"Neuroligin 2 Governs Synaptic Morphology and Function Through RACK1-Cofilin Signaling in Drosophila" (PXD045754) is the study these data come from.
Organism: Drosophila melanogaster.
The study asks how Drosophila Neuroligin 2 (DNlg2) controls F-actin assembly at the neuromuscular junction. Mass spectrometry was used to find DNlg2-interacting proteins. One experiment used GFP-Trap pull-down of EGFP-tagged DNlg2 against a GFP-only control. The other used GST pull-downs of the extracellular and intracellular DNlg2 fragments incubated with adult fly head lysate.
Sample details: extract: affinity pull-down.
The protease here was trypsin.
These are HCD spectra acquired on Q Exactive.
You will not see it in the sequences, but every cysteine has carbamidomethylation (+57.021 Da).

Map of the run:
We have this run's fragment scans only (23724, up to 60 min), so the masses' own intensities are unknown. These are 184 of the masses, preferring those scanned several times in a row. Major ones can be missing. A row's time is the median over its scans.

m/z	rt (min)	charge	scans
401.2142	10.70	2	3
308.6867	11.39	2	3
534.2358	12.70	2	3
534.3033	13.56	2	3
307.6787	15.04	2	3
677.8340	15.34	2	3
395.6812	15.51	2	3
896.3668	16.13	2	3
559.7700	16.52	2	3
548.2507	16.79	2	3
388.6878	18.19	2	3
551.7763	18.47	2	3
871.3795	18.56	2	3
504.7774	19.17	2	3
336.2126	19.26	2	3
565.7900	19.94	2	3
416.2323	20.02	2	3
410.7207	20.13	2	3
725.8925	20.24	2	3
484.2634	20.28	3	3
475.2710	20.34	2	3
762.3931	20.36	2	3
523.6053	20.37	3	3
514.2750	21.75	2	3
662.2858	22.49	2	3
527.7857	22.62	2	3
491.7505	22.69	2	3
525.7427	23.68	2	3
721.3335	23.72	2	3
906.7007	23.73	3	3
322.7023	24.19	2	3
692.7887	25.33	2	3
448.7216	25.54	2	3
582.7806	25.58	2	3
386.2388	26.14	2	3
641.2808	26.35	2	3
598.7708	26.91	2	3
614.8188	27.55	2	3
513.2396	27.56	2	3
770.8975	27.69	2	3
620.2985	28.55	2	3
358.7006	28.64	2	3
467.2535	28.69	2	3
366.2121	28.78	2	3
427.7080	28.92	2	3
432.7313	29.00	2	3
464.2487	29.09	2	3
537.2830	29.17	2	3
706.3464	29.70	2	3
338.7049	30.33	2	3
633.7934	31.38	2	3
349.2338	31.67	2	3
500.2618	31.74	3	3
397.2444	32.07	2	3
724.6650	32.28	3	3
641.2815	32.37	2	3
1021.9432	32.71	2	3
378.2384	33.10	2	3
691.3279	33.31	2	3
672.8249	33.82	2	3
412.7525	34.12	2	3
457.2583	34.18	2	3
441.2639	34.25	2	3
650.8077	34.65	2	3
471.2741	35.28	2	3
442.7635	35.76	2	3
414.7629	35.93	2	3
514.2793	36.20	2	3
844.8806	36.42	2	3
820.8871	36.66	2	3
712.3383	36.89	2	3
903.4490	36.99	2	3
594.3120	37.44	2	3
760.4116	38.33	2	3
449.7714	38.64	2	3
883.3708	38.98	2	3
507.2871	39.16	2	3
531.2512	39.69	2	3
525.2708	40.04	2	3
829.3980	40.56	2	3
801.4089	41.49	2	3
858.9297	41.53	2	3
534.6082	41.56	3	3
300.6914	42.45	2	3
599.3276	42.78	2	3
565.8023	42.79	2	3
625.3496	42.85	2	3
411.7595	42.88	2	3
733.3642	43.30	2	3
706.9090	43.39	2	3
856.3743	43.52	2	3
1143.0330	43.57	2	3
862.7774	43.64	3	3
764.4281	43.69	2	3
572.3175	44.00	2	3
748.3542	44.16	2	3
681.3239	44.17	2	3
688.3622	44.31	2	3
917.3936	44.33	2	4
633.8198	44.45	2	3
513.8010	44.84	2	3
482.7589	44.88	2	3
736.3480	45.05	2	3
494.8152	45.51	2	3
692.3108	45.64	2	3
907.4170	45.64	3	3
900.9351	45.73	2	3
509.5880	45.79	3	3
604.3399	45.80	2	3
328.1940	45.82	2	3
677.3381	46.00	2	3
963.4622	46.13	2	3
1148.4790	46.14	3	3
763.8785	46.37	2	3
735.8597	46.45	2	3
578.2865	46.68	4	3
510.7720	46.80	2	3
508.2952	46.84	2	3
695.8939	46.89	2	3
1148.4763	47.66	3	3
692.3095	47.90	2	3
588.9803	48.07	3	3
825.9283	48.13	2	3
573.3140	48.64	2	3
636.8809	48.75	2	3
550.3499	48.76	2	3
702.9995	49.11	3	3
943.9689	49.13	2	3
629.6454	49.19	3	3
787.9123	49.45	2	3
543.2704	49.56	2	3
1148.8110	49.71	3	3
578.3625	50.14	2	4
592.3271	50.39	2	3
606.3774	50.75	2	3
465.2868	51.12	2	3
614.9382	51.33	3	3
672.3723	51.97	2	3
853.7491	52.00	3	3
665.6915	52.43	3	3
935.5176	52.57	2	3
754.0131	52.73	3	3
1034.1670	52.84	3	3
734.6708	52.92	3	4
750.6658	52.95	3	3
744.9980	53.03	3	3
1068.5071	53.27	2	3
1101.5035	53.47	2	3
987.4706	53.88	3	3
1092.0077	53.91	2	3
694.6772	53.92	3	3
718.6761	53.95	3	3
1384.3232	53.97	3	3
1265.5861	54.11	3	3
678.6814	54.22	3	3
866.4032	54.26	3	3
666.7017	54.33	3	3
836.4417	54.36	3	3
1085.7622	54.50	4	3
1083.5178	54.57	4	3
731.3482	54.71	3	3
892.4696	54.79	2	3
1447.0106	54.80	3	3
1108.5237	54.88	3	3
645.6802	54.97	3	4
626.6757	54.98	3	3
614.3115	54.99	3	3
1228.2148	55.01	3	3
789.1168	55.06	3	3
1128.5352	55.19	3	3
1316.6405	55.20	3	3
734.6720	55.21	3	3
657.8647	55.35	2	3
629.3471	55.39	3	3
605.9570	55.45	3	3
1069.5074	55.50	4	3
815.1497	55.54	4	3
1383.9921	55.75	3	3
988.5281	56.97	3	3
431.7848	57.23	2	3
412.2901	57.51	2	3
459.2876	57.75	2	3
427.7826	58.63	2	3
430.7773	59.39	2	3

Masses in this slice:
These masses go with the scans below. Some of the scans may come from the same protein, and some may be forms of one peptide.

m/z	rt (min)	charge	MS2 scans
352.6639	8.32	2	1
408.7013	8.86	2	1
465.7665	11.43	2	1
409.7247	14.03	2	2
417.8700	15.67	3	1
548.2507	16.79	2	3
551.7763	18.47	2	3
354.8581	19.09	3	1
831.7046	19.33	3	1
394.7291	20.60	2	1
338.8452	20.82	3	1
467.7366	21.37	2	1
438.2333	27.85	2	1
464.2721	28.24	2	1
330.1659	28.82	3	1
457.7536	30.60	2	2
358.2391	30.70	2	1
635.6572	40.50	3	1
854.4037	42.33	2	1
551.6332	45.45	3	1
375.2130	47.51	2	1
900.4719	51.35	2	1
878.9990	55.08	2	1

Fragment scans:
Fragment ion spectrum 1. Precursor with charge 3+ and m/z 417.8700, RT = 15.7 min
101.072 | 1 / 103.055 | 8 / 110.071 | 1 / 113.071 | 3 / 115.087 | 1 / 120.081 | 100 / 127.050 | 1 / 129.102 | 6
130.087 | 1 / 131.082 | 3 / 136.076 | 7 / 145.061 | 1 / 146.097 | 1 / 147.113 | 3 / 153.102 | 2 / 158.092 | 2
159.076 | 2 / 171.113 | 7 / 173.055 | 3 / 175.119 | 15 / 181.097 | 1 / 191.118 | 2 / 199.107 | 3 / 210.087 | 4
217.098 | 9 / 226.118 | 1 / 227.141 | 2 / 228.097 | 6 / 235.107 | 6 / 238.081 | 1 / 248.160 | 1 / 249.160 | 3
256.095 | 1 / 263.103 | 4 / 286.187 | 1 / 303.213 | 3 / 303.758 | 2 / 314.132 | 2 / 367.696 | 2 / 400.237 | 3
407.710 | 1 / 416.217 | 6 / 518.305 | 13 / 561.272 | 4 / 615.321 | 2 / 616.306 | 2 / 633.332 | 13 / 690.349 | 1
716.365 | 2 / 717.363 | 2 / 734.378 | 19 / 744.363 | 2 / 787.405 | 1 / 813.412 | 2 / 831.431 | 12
Assignments: 175.119: y(1)+ +R, 303.213: y(2)+ +K, 518.305: y(4)+ +TN, 633.332: y(5)+ +D, 734.378: y(6)+ +T, 367.696: y(6)++, 831.431: y(7)+ +P, 416.217: y(7)++, 263.103: b(2)+ +FD, 158.092: y(1)-NH3+, 286.187: y(2)-NH3+, 615.321: y(5)-H2O+, 616.306: y(5)-NH3+, 716.365: y(6)-H2O+, 407.710: y(7)-NH3++, 235.107: a(2)+, 131.082: int. GT-CO, 145.061: int. DG-CO, 159.076: int. GT, 171.113: int. TP-CO, 173.055: int. DG, 181.097: int. TP-H2O, 199.107: int. TP, 314.132: int. PTD, 120.081: immonium F
Interpretation: FDGTPTDTNKR
Probability: 99%
Source protein: Glutamine synthetase 2 cytoplasmic (Gs2, P20478)

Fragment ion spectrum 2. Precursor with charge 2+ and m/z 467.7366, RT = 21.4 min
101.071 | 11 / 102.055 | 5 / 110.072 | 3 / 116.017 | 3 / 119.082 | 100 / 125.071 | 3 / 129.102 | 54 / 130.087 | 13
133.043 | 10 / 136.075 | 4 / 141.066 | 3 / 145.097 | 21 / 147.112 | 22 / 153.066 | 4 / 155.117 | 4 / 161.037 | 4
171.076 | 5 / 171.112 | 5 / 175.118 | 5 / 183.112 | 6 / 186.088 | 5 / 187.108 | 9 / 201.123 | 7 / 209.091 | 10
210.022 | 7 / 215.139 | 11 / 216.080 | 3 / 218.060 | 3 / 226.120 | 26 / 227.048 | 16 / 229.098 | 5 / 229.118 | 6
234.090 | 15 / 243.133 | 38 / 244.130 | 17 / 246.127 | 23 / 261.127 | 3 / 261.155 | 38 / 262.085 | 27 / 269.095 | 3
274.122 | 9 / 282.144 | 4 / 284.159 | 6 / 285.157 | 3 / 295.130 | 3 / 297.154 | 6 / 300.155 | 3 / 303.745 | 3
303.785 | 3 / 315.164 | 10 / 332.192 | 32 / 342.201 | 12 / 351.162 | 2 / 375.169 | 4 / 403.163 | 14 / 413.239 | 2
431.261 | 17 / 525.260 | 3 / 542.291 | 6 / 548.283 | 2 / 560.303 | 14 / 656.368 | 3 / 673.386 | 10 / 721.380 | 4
Assignments: 147.112: y(1)+ +K, 261.155: y(2)+ +N, 332.192: y(3)+ +A, 431.261: y(4)+ +V, 560.303: y(5)+ +E, 673.386: y(6)+ +L, 262.085: b(2)+ +TC, 375.169: b(3)+ +L, 129.102: y(1)-H2O+, 130.087: y(1)-NH3+, 244.130: y(2)-NH3+, 315.164: y(3)-NH3+, 542.291: y(5)-H2O+, 234.090: a(2)+, 282.144: int. EVA-H2O, 285.157: int. VAN, 300.155: int. EVA, 342.201: int. LEV, 403.163: int. CLE, 413.239: int. LEVA, 102.055: immonium E, 133.043: immonium C(cam)
Interpretation: TCLEVANK
Probability: 99%
Source protein: Glutamine synthetase 2 cytoplasmic (Gs2, P20478)

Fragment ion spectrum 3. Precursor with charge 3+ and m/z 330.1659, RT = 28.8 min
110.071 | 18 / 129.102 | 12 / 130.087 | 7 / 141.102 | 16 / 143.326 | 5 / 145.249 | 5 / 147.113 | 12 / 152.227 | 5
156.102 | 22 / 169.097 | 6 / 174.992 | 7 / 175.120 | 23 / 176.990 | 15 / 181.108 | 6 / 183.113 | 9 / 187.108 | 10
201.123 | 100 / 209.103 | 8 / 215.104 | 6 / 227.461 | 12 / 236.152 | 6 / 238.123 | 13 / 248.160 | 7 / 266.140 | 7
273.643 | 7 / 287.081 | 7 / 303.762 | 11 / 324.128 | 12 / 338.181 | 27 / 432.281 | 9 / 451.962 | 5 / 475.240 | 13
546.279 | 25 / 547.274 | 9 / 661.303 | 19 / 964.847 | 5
Assignments: 175.120: y(1)+ +R, 338.181: y(2)+ +Y, 475.240: y(3)+ +H, 238.123: y(3)++, 546.279: y(4)+ +A, 273.643: y(4)++, 661.303: y(5)+ +D, 201.123: a(2)+, 181.108: int. AH-CO, 187.108: int. VD-CO, 209.103: int. AH, 215.104: int. VD, 324.128: int. DAH, 110.071: immonium H
Interpretation: DIVDAHYR
Probability: 99%
Source protein: Glutamine synthetase 2 cytoplasmic (Gs2, P20478)

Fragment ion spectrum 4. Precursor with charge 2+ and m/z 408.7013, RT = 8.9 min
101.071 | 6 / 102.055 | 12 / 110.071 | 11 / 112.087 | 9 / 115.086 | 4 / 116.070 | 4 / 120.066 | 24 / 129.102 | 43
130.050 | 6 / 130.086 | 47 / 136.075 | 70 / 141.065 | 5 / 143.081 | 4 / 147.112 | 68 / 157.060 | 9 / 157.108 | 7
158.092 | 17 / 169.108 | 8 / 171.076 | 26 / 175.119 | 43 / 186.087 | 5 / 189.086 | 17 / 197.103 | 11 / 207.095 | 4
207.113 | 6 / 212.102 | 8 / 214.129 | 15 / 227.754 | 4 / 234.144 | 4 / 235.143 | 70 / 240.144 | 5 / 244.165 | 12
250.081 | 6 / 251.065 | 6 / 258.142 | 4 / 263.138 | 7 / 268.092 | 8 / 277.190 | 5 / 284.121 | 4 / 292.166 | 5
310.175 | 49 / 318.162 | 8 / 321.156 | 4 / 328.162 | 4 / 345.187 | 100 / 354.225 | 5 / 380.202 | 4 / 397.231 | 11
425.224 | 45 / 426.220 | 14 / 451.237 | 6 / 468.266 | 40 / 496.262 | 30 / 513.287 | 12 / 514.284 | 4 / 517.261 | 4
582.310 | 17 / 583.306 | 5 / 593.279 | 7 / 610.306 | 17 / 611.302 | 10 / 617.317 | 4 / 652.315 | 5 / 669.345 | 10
Assignments: 120.066: y(1)+ +T, 207.095: y(2)+ +S, 214.129: b(2)+ +RG, 425.224: b(4)+ +PN, 496.262: b(5)+ +A, 610.306: b(6)+ +N, 102.055: y(1)-H2O+, 189.086: y(2)-H2O+, 197.103: b(2)-NH3+, 593.279: b(6)-NH3+, 397.231: a(4)+, 468.266: a(5)+, 582.310: a(6)+, 112.087: immonium R-NH3
Interpretation: RGPNANST
Probability: 99%
Source protein: RH08962p (RpS30, Q7JYY0)

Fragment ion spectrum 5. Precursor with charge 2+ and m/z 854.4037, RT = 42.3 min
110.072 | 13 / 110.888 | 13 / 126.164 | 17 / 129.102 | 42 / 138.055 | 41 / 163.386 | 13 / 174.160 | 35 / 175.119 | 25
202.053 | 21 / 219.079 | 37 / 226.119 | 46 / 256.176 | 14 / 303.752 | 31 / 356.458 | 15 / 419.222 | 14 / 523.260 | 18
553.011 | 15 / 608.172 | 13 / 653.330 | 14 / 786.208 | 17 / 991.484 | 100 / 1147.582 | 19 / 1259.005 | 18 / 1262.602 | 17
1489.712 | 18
Assignments: 175.119: y(1)+ +R, 523.260: y(4)+ +AYN, 991.484: y(8)+, 1147.582: y(10)+ +GV, 1262.602: y(11)+ +D, 1489.712: y(13)+ +VQ, 219.079: b(2)+ +AM[Oxidation], 653.330: b(7)-CH4SO+
Interpretation: AM[Oxidation]VQDGVPIEEAYNR
Probability: 90%
Source protein: Malic enzyme (Men-b, E1JIZ4)

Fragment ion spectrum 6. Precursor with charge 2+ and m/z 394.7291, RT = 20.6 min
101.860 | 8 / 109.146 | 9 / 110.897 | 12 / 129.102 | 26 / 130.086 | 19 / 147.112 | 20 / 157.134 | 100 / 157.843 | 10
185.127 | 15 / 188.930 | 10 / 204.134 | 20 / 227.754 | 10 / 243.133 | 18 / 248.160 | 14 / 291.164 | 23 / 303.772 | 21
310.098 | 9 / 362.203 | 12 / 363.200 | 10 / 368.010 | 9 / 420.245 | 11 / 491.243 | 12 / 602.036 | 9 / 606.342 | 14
Assignments: 147.112: y(1)+ +K, 248.160: y(2)+ +T, 362.203: y(3)+ +N, 491.243: y(4)+ +E, 185.127: b(2)+ +LA, 129.102: y(1)-H2O+, 130.086: y(1)-NH3+, 157.134: a(2)+, 243.133: int. LE
Interpretation: LALENTK
Probability: 60%
Lower-ranked matches: LALADTGK (confidence 30%)
The evidence is split between these peptides.
Source protein: MIP24889p (Cyp313a2-RA, E0R930), if the peptide is right

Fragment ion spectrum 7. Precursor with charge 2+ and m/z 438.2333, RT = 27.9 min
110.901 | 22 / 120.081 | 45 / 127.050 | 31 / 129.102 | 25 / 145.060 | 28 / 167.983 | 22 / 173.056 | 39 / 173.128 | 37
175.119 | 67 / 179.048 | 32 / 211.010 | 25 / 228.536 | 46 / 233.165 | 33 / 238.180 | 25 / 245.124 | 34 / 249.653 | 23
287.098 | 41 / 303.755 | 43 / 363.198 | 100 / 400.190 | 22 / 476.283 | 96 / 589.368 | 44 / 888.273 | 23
Assignments: 175.119: y(1)+ +R, 363.198: y(3)+ +TS, 476.283: y(4)+ +I, 589.368: y(5)+ +L, 173.056: b(2)+ +DG, 287.098: b(3)+ +N, 245.124: y(2)-NH3+, 145.060: a(2)+
Interpretation: DGNLITSR
Probability: 95%
Source protein: Protein dj-1beta (dj-1beta, Q9VA37) (or a close relative)

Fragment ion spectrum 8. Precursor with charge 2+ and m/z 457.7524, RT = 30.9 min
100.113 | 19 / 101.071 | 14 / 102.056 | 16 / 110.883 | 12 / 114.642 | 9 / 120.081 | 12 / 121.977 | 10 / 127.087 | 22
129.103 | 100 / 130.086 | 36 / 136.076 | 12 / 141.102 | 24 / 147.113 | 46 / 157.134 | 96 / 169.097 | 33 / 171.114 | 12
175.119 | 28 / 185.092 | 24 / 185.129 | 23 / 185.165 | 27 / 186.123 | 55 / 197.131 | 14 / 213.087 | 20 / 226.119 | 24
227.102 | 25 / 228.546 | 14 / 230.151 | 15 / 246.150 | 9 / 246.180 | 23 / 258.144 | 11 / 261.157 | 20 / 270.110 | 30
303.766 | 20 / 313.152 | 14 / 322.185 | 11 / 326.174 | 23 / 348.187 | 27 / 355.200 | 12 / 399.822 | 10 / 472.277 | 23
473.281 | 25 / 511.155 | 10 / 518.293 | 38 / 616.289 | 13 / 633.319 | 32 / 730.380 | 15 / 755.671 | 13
Assignments: 147.113: y(1)+ +K, 261.157: y(2)+ +N, 348.187: y(3)+ +S, 518.293: y(5)+ +GL, 633.319: y(6)+ +D, 730.380: y(7)+ +P, 185.129: b(2)+ +AL, 129.103: y(1)-H2O+, 130.086: y(1)-NH3+, 616.289: y(6)-NH3+, 157.134: a(2)+, 258.144: int. GLS, 270.110: int. PDG, 326.174: int. LPD
Interpretation: ALPDGLSNK
Probability: 99%
Source protein: Cytochrome c oxidase subunit 7A-like 2, isoform A (COX7AL2, Q6IHY5)

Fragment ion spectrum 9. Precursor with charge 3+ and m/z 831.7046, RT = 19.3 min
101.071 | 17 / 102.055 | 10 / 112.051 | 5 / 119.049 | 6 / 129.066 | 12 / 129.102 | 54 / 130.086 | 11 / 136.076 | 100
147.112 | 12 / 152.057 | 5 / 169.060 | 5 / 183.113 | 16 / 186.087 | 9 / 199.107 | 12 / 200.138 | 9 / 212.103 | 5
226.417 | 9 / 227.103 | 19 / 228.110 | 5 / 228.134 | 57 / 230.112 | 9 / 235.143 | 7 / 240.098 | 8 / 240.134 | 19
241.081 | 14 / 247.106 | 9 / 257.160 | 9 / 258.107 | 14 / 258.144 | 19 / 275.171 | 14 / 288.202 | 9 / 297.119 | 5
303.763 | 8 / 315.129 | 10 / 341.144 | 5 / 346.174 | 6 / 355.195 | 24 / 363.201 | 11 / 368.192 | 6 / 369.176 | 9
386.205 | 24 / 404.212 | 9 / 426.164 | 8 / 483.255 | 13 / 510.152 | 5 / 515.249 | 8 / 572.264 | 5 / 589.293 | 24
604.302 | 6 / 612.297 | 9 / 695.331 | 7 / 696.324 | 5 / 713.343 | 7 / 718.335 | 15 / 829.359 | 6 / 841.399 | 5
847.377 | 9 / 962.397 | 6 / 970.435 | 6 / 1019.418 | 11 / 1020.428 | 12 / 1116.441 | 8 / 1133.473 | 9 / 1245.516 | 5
Assignments: 147.112: y(1)+ +K, 275.171: y(2)+ +Q, 404.212: y(3)+ +E, 589.293: y(5)+ +GQ, 718.335: y(6)+ +E, 847.377: y(7)+ +E, 962.397: y(8)+ +D, 1019.418: y(9)+ +G, 1133.473: y(10)+ +N, 129.066: b(2)+ +AG, 228.134: b(3)+ +V, 129.102: y(1)-H2O+, 130.086: y(1)-NH3+, 257.160: y(2)-H2O+, 258.144: y(2)-NH3+, 386.205: y(3)-H2O+, 515.249: y(4)-NH3+, 572.264: y(5)-NH3+, 829.359: y(7)-H2O+, 1116.441: y(10)-NH3+, 101.071: a(2)+, 200.138: a(3)+, 186.087: int. GQ, 199.107: int. PE-CO, 212.103: int. TQ-H2O, 227.103: int. PE, 230.112: int. TQ, 240.098: int. QE-H2O, 258.107: int. QE, 297.119: int. EGQ-H2O, 315.129: int. EGQ, 355.195: int. PEK, 483.255: int. PEKQ, 612.297: int. PEKQE, 713.343: int. PEKQET, 102.055: immonium E, 136.076: immonium Y, 1020.428: y(9)+ iso1
Interpretation: AGVYPEKQETQENGDEEGQEQK
Probability: 99%
Source protein: a variant or close relative of Dynamin (shi, P27619)

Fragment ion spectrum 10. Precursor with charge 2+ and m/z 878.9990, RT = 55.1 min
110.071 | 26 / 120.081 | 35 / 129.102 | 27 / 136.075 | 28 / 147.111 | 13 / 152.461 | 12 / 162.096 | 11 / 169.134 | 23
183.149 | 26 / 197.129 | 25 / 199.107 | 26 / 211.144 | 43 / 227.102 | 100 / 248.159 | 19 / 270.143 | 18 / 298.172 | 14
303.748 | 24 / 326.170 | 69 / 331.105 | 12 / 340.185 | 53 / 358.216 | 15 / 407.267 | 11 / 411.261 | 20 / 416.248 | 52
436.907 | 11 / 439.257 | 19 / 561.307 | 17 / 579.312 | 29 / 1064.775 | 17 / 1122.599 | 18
Assignments: 147.111: y(1)+ +K, 248.159: y(2)+ +T, 416.248: y(4)+ +PA, 579.312: y(5)+ +Y, 1122.599: y(10)+, 211.144: b(2)+ +IP, 340.185: b(3)+ +E, 439.257: b(4)+ +V, 129.102: y(1)-H2O+, 561.307: y(5)-H2O+, 183.149: a(2)+, 411.261: a(4)+, 169.134: int. VP-CO, 197.129: int. VP, 199.107: int. PE-CO, 227.102: int. PE, 270.143: int. PAT, 326.170: int. PEV, 120.081: immonium F, 136.075: immonium Y
Interpretation: IPEVPVPLFSVYPATK
Probability: 99%
Source protein: GH05294p (rdhB, Q9VD30)

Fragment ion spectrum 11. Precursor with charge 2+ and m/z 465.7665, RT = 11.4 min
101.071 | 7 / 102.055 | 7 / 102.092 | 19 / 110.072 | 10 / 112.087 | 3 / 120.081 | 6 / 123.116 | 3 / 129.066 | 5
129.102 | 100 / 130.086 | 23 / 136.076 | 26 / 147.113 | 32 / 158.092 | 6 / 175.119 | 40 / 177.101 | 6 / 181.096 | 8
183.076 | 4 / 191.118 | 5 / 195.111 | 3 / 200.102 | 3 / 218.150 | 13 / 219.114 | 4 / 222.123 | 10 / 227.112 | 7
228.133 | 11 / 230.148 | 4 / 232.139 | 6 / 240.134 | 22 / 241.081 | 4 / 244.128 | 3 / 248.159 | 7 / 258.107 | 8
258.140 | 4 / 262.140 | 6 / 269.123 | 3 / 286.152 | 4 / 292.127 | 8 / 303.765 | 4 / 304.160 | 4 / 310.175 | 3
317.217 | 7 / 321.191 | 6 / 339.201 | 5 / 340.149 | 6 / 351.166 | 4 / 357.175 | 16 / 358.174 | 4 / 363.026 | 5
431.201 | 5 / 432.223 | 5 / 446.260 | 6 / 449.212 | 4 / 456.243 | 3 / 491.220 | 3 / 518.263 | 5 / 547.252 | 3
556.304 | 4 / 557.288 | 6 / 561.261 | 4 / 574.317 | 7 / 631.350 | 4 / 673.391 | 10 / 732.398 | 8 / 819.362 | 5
Assignments: 147.113: y(1)+ +K, 218.150: y(2)+ +A, 317.217: y(3)+ +V, 446.260: y(4)+ +E, 574.317: y(5)+ +Q, 673.391: y(6)+ +V, 258.140: b(2)+ +EK, 129.102: y(1)-H2O+, 130.086: y(1)-NH3+, 556.304: y(5)-H2O+, 557.288: y(5)-NH3+, 240.134: b(2)-H2O+, 339.201: b(3)-H2O+, 102.055: a(1)+, 230.148: a(2)+, 357.175: int. VQE, 456.243: int. VQEV, 101.071: immonium Q
Interpretation: EKVQEVAK
Probability: 95%
Source protein: Protein dj-1beta (dj-1beta, Q9VA37)

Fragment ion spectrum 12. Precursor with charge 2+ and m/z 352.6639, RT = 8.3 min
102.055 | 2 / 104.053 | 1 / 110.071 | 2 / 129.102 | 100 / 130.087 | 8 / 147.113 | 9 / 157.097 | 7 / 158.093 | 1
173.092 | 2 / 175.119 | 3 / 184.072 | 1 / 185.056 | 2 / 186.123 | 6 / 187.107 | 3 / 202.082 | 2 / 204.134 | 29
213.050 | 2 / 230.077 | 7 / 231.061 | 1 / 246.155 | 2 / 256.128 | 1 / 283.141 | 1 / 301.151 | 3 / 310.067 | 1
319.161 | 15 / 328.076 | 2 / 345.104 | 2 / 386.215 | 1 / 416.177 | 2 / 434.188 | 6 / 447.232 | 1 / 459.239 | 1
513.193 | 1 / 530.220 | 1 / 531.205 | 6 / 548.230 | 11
Assignments: 147.113: y(1)+ +K, 204.134: y(2)+ +G, 319.161: y(3)+ +D, 434.188: y(4)+ +D, 548.230: y(5)+ +N, 157.097: b(2)+ +GV, 130.087: y(1)-NH3+, 186.123: y(2)-H2O+, 187.107: y(2)-NH3+, 301.151: y(3)-H2O+, 416.177: y(4)-H2O+, 530.220: y(5)-H2O+, 531.205: y(5)-NH3+, 129.102: a(2)+, 202.082: int. ND-CO, 230.077: int. ND, 231.061: int. DD, 345.104: int. NDD
Interpretation: GVNDDGK
Probability: 99%
Source protein: Glutamine synthetase 2 cytoplasmic (Gs2, P20478)

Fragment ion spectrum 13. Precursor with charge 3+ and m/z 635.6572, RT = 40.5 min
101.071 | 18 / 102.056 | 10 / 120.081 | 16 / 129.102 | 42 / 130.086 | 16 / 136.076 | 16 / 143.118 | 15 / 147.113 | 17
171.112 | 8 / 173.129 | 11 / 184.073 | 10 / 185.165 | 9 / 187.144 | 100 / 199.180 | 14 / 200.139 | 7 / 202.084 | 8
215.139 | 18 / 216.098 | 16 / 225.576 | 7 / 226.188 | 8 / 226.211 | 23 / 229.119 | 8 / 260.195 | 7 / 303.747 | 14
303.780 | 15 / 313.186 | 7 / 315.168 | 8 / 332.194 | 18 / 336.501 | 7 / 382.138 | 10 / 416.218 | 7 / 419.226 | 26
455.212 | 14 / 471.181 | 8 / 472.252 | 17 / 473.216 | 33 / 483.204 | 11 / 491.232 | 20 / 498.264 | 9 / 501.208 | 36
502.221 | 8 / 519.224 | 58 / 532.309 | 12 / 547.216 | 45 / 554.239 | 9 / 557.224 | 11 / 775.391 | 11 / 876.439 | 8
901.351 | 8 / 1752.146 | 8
Assignments: 147.113: y(1)+ +K, 332.194: y(4)+ +GGA, 419.226: y(5)+ +S, 532.309: y(6)+ +L, 775.391: y(8)+ +NE, 876.439: y(9)+ +T, 215.139: b(2)+ +TI, 129.102: y(1)-H2O+, 130.086: y(1)-NH3+, 200.139: y(2)-H2O+, 315.168: y(4)-NH3+, 187.144: a(2)+, 184.073: int. GSG-H2O, 202.084: int. GSG, 216.098: int. GSA, 102.056: immonium E
Interpretation: TIEGSGSALVNTNELSGGAK
Probability: 90%
Source protein: Dynamin (shi, P27619)

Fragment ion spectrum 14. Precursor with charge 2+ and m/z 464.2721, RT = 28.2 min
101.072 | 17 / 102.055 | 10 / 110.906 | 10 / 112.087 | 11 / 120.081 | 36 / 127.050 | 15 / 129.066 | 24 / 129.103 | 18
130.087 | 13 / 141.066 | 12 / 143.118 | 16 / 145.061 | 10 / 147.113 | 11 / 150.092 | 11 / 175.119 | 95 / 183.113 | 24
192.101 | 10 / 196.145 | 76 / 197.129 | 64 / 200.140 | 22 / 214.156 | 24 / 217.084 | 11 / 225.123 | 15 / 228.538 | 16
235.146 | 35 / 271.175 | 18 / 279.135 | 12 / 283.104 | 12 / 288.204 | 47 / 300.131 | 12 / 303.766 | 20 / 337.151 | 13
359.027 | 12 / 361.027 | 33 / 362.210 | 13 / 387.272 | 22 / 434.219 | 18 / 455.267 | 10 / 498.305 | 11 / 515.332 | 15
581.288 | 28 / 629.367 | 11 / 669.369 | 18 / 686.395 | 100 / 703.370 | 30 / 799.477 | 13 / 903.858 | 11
Assignments: 175.119: y(1)+ +R, 288.204: y(2)+ +I, 387.272: y(3)+ +V, 515.332: y(4)+ +Q, 629.367: y(5)+ +N, 686.395: y(6)+ +G, 799.477: y(7)+ +L, 498.305: y(4)-NH3+, 669.369: y(6)-NH3+, 225.123: b(2)-NH3+, 101.072: a(1)+, 214.156: a(2)+, 271.175: a(3)+, 455.267: prec-H2O++, 300.131: int. GNQ, 112.087: immonium R-NH3
Interpretation: QLGNQVIR
Probability: 99%
Source protein: Dynamin (shi, P27619)

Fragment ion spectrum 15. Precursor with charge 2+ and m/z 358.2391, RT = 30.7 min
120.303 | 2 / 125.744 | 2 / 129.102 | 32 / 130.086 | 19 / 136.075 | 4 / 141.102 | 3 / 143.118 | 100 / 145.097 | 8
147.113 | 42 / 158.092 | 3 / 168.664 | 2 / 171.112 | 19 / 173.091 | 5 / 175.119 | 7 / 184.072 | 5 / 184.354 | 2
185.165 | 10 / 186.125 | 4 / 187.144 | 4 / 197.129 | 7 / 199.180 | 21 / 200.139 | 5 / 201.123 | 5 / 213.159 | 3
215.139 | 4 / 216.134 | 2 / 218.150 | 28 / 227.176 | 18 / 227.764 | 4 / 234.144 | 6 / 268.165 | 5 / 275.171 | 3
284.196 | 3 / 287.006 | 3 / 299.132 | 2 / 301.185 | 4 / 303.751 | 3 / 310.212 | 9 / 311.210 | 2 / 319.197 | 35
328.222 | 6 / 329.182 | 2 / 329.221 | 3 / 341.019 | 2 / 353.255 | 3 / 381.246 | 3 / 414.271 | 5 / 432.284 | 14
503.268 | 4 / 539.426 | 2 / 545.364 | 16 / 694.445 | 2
Assignments: 147.113: y(1)+ +K, 218.150: y(2)+ +A, 319.197: y(3)+ +T, 432.284: y(4)+ +L, 545.364: y(5)+ +L, 171.112: b(2)+ +AV, 284.196: b(3)+ +L, 129.102: y(1)-H2O+, 130.086: y(1)-NH3+, 200.139: y(2)-H2O+, 201.123: y(2)-NH3+, 301.185: y(3)-H2O+, 414.271: y(4)-H2O+, 143.118: a(2)+, 145.097: int. TA-CO, 173.091: int. TA, 185.165: int. VL-CO, 187.144: int. LT-CO, 197.129: int. LT-H2O, 199.180: int. LL-CO, 213.159: int. VL, 215.139: int. LT, 227.176: int. LL, 310.212: int. LLT-H2O, 328.222: int. LLT
Interpretation: AVLLTAK
Probability: 90%
Lower-ranked matches: AVIITAK (confidence 10%)
The sequence fits with Ile and with Leu.
Source protein: MIP15314p (CG16936-RA, D2NUG2)

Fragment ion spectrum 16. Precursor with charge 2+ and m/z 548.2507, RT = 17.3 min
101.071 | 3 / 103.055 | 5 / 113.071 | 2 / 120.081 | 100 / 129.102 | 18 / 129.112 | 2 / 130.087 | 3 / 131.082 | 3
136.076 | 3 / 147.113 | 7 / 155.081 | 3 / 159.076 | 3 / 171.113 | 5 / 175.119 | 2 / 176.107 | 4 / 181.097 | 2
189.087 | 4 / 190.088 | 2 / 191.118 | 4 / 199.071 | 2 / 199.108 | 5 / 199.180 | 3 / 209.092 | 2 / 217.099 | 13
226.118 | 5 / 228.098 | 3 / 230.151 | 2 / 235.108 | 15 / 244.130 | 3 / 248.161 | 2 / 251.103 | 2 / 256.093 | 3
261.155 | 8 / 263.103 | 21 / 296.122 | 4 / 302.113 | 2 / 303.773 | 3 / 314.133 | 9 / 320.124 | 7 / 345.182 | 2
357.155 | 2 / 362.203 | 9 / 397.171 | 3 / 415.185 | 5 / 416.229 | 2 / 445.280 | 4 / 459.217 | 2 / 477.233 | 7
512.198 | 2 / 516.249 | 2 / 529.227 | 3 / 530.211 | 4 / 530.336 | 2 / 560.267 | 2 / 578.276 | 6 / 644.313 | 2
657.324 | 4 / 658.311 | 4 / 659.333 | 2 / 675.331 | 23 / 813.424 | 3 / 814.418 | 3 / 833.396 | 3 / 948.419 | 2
Against scan 1, this peptide measures about 156.10 Da lighter. Shared peaks include scan 1's b(2)+. Moved by the same mass: that scan's y(2)+ to 147.113 (y(1)+ here), y(4)+ to 362.203 (y(3)+ here), y(5)+ to 477.233 (y(4)+ here), y(6)+ to 578.276 (y(5)+ here), y(7)+ to 675.331 (y(6)+ here).
Assignments: 147.113: y(1)+ +K, 261.155: y(2)+ +N, 362.203: y(3)+ +T, 477.233: y(4)+ +D, 578.276: y(5)+ +T, 675.331: y(6)+ +P, 833.396: y(8)+ +GT, 948.419: y(9)+ +D, 263.103: b(2)+ +FD, 320.124: b(3)+ +G, 129.102: y(1)-H2O+, 130.087: y(1)-NH3+, 244.130: y(2)-NH3+, 459.217: y(4)-H2O+, 560.267: y(5)-H2O+, 657.324: y(6)-H2O+, 658.311: y(6)-NH3+, 302.113: b(3)-H2O+, 235.108: a(2)+, 131.082: int. GT-CO, 159.076: int. GT, 171.113: int. TP-CO, 181.097: int. TP-H2O, 199.108: int. TP, 296.122: int. PTD-H2O, 314.133: int. PTD, 415.185: int. TPTD, 529.227: int. PTDTN, 120.081: immonium F
Interpretation: FDGTPTDTNK
Probability: 99%
Source protein: Glutamine synthetase 2 cytoplasmic (Gs2, P20478)

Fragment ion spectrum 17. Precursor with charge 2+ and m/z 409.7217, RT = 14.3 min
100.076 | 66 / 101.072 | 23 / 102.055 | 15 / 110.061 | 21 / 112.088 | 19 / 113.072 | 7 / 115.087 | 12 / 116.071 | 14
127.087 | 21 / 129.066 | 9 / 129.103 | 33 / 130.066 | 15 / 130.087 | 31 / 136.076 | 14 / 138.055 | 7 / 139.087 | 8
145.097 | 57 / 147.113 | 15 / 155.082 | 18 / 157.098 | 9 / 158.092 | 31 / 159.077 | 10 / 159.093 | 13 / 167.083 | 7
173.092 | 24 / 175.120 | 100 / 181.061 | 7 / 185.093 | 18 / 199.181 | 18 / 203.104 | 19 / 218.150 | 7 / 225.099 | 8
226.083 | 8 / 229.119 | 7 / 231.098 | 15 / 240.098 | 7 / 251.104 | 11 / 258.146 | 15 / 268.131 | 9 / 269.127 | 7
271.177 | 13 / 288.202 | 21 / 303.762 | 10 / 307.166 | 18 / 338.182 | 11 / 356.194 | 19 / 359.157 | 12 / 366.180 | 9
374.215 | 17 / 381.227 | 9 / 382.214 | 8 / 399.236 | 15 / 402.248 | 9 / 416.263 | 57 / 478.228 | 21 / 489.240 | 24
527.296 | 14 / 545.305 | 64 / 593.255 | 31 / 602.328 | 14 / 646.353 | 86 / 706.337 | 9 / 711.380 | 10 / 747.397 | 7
Assignments: 175.120: y(1)+ +R, 288.202: y(2)+ +L, 416.263: y(3)+ +Q, 545.305: y(4)+ +E, 646.353: y(5)+ +T, 747.397: y(6)+ +T, 173.092: b(2)+ +AT, 158.092: y(1)-NH3+, 271.177: y(2)-NH3+, 399.236: y(3)-NH3+, 527.296: y(4)-H2O+, 155.082: b(2)-H2O+, 145.097: a(2)+, 185.093: int. TT-H2O, 203.104: int. TT, 231.098: int. TE, 359.157: int. TEQ, 101.072: immonium Q, 102.055: immonium E, 112.088: immonium R-NH3
Interpretation: ATTEQLR
Probability: 99%
Source protein: Protein lingerer (lig, Q86S05)

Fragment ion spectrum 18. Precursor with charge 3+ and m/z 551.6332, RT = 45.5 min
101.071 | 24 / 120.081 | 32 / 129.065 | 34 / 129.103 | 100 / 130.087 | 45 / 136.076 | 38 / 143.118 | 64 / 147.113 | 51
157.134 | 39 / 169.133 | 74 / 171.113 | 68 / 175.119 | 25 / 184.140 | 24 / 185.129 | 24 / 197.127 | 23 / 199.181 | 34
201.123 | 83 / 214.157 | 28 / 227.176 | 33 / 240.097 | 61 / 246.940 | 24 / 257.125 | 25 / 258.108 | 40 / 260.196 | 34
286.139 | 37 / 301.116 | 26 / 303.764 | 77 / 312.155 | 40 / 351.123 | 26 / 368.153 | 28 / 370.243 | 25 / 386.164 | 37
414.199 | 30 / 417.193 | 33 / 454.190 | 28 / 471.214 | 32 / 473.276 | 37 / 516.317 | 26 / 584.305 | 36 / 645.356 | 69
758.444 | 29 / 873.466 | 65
Assignments: 147.113: y(1)+ +K, 260.196: y(2)+ +I, 516.317: y(4)+ +QQ, 645.356: y(5)+ +E, 758.444: y(6)+ +I, 873.466: y(7)+ +D, 171.113: b(2)+ +VA, 584.305: b(6)+, 129.103: y(1)-H2O+, 130.087: y(1)-NH3+, 370.243: y(3)-H2O+, 143.118: a(2)+, 286.139: int. IGD, 301.116: int. GDQ, 312.155: int. PVD, 368.153: int. EQQ-H2O, 386.164: int. EQQ, 414.199: int. IGDQ, 101.071: immonium Q
Interpretation: VAIGDQPVDIEQQIK
Probability: 99%
Source protein: Dynamin (shi, P27619)

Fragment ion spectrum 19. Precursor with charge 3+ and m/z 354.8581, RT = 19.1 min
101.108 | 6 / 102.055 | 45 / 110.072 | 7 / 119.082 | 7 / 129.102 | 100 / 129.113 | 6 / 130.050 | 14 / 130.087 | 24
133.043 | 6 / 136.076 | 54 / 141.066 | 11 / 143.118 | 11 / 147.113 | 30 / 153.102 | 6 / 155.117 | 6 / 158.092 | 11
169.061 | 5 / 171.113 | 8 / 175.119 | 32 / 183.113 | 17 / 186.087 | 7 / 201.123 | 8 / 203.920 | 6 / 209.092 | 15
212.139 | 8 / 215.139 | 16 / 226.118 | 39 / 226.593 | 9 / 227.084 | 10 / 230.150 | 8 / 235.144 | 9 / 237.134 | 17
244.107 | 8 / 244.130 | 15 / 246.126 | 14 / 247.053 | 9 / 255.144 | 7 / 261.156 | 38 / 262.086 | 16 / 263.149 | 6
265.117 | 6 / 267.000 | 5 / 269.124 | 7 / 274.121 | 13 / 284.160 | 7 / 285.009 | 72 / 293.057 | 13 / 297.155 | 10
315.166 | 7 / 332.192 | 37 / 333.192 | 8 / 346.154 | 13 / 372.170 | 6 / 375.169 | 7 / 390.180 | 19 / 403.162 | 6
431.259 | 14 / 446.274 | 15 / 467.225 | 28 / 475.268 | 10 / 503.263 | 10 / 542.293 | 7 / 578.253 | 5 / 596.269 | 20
Against scan 2, this peptide measures about 128.09 Da heavier. Shared peaks include that scan's y(1)+, y(2)+, y(3)+ and y(4)+. Moved by the same mass: scan 2's b(2)+ to 390.180 (b(3)+ here), b(3)+ to 503.263 (b(4)+ here).
Assignments: 147.113: y(1)+ +K, 261.156: y(2)+ +N, 332.192: y(3)+ +A, 431.259: y(4)+ +V, 230.150: b(2)+ +KT, 390.180: b(3)+ +C, 503.263: b(4)+ +L, 129.102: y(1)-H2O+, 130.087: y(1)-NH3+, 244.130: y(2)-NH3+, 315.166: y(3)-NH3+, 542.293: y(5)-H2O+, 212.139: b(2)-H2O+, 372.170: b(3)-H2O+, 101.108: a(1)+, 475.268: a(4)+, 375.169: int. TCL, 403.162: int. CLE, 102.055: immonium E, 133.043: immonium C(cam)
Interpretation: KTCLEVANK
Probability: 99%
Source protein: Glutamine synthetase 2 cytoplasmic (Gs2, P20478)

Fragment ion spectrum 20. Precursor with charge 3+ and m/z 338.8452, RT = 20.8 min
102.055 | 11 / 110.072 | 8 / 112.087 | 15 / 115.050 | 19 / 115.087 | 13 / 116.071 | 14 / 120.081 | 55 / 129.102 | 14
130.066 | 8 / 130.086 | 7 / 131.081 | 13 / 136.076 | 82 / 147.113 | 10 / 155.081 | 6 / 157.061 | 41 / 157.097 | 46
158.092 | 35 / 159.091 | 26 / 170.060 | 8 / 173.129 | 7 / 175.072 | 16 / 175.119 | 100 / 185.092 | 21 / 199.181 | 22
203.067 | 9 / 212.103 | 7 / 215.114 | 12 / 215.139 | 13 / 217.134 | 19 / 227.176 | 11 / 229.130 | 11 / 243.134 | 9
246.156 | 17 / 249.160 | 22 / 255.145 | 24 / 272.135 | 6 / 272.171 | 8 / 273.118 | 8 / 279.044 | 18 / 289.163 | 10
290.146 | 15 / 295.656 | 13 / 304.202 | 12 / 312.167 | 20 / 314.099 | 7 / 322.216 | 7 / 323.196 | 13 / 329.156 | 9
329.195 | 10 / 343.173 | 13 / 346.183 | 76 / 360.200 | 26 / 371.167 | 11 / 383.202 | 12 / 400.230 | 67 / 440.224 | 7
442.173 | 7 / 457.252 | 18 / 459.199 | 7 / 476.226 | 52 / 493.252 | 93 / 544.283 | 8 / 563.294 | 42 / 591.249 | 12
Assignments: 175.119: y(1)+ +R, 246.156: y(2)+ +A, 360.200: y(3)+ +N, 457.252: y(4)+ +P, 229.130: y(4)++, 544.283: y(5)+ +S, 227.176: b(2)+ +IL, 158.092: y(1)-NH3+, 343.173: y(3)-NH3+, 440.224: y(4)-NH3+, 199.181: a(2)+, 102.055: immonium E, 112.087: immonium R-NH3
Interpretation: ILEDSPNAR
Probability: 99%
Source protein: Glutamine synthetase 2 cytoplasmic (Gs2, P20478)

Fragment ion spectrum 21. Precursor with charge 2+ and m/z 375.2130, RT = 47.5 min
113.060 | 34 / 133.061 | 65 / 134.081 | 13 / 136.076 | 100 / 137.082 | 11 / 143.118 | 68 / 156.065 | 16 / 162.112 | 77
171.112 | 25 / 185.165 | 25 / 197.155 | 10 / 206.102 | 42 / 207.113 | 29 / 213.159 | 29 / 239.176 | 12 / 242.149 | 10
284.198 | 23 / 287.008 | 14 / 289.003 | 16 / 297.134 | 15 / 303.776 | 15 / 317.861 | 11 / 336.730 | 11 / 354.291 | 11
Assignments: -
Interpretation: no confident match

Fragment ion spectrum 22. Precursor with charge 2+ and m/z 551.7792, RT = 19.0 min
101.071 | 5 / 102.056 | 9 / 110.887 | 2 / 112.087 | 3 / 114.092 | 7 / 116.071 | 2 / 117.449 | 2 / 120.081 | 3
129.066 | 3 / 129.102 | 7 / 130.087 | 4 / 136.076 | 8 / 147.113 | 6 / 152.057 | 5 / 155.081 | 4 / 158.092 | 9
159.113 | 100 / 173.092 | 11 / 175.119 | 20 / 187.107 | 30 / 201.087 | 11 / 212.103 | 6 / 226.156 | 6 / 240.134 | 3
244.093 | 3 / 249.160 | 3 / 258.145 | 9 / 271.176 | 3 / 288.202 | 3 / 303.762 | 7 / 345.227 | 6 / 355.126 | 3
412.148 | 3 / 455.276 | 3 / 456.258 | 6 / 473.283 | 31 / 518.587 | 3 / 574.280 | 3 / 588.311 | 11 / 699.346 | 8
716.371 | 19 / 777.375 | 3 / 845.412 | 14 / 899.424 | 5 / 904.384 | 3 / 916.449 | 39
Assignments: 175.119: y(1)+ +R, 288.202: y(2)+ +L, 345.227: y(3)+ +G, 473.283: y(4)+ +Q, 588.311: y(5)+ +D, 716.371: y(6)+ +Q, 845.412: y(7)+ +E, 916.449: y(8)+ +A, 187.107: b(2)+ +SV, 258.145: b(3)+ +A, 158.092: y(1)-NH3+, 271.176: y(2)-NH3+, 455.276: y(4)-H2O+, 456.258: y(4)-NH3+, 699.346: y(6)-NH3+, 899.424: y(8)-NH3+, 240.134: b(3)-H2O+, 159.113: a(2)+, 173.092: int. AE-CO, 201.087: int. AE, 244.093: int. QD, 101.071: immonium Q, 102.056: immonium E, 112.087: immonium R-NH3
Interpretation: SVAEQDQGLR
Probability: 99%
Source protein: Starvin, isoform E (stv, A8JNS4)

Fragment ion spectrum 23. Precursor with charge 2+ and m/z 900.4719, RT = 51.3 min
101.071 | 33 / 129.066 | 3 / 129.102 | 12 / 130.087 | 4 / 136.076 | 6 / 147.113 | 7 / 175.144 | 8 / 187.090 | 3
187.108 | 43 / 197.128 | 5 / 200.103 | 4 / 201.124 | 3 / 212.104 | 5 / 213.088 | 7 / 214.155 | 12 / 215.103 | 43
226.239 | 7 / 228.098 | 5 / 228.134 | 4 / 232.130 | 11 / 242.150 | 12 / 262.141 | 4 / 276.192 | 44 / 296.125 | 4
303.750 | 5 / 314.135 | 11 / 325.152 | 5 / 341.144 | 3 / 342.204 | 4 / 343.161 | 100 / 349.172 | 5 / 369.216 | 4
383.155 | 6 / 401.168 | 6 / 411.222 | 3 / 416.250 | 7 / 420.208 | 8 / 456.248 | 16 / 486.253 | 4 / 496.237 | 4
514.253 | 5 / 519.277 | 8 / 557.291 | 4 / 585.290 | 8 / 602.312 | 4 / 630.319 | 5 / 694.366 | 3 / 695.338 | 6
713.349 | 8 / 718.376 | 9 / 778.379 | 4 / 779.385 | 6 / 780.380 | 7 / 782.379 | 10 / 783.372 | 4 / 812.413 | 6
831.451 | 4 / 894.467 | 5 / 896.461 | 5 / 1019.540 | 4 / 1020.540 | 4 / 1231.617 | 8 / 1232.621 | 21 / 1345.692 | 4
Assignments: 147.113: y(1)+ +K, 262.141: y(2)+ +D, 349.172: y(3)+ +S, 420.208: y(4)+ +A, 519.277: y(5)+ +V, 718.376: y(7)+ +AQ, 831.451: y(8)+ +L, 1019.540: y(10)+ +TS, 1231.617: y(12)+ +PD, 215.103: b(2)+ +DV, 343.161: b(3)+ +Q, 456.248: b(4)+ +I, 129.102: y(1)-H2O+, 130.087: y(1)-NH3+, 630.319: y(6)-NH3+, 325.152: b(3)-H2O+, 187.108: a(2)+, 200.103: int. AQ, 201.124: int. SL, 213.088: int. PD, 214.155: int. QI-CO, 228.134: int. VQ, 242.150: int. QI, 296.125: int. PDT-H2O, 314.135: int. PDT, 401.168: int. PDTS, 514.253: int. PDTSL, 585.290: int. PDTSLA, 101.071: immonium Q, 1020.540: y(10)+ iso1
Interpretation: DVQILPDTSLAQVASDK
Probability: 99%
Source protein: Protein dj-1beta (dj-1beta, Q9VA37)

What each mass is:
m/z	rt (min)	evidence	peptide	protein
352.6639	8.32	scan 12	GVNDDGK	Gs2
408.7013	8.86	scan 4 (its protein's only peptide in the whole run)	RGPNANST	RpS30 (rests on one peptide)
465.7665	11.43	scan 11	EKVQEVAK	dj-1beta
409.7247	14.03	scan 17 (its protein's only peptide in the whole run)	ATTEQLR	lig (rests on one peptide)
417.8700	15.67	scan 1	FDGTPTDTNKR	Gs2
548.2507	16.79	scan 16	FDGTPTDTNK	Gs2
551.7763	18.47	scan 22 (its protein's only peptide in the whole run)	SVAEQDQGLR	stv (rests on one peptide)
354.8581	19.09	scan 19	KTCLEVANK	Gs2
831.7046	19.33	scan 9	AGVYPEKQETQENGDEEGQEQK	a variant or close relative of shi
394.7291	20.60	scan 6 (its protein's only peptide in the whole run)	LALENTK (uncertain)	Cyp313a2-RA, if the peptide is right (rests on one peptide)
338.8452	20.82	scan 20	ILEDSPNAR	Gs2
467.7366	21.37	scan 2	TCLEVANK	Gs2
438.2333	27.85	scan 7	DGNLITSR	dj-1beta (or a close relative)
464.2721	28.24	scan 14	QLGNQVIR	shi
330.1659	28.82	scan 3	DIVDAHYR	Gs2
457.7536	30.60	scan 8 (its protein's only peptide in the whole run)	ALPDGLSNK	COX7AL2 (rests on one peptide)
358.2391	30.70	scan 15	AVLLTAK	MIP15314p (D2NUG2)
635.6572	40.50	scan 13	TIEGSGSALVNTNELSGGAK	shi
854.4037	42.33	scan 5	AM[Oxidation]VQDGVPIEEAYNR	Men-b
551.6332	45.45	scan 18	VAIGDQPVDIEQQIK	shi
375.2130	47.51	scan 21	unassigned	-
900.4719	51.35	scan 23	DVQILPDTSLAQVASDK	dj-1beta
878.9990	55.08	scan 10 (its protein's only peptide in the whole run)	IPEVPVPLFSVYPATK	rdhB (rests on one peptide)

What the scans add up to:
- Scans 1, 2, 3, 12, 16, 19 and 20: 7 peptides of Glutamine synthetase 2 cytoplasmic (Gs2, P20478). These scans cover residues 5-13, 110-129, 180-187 and 334-340 of its 369 residues.
- Scans 7, 11 and 23: 3 peptides of Protein dj-1beta (dj-1beta, Q9VA37). These scans cover residues 48-64, 146-153 and 173-180 of its 187 residues. 1 of the peptides could also come from a close relative.
- Scans 9, 13, 14 and 18: 4 peptides of Dynamin (shi, P27619) or of its close relatives.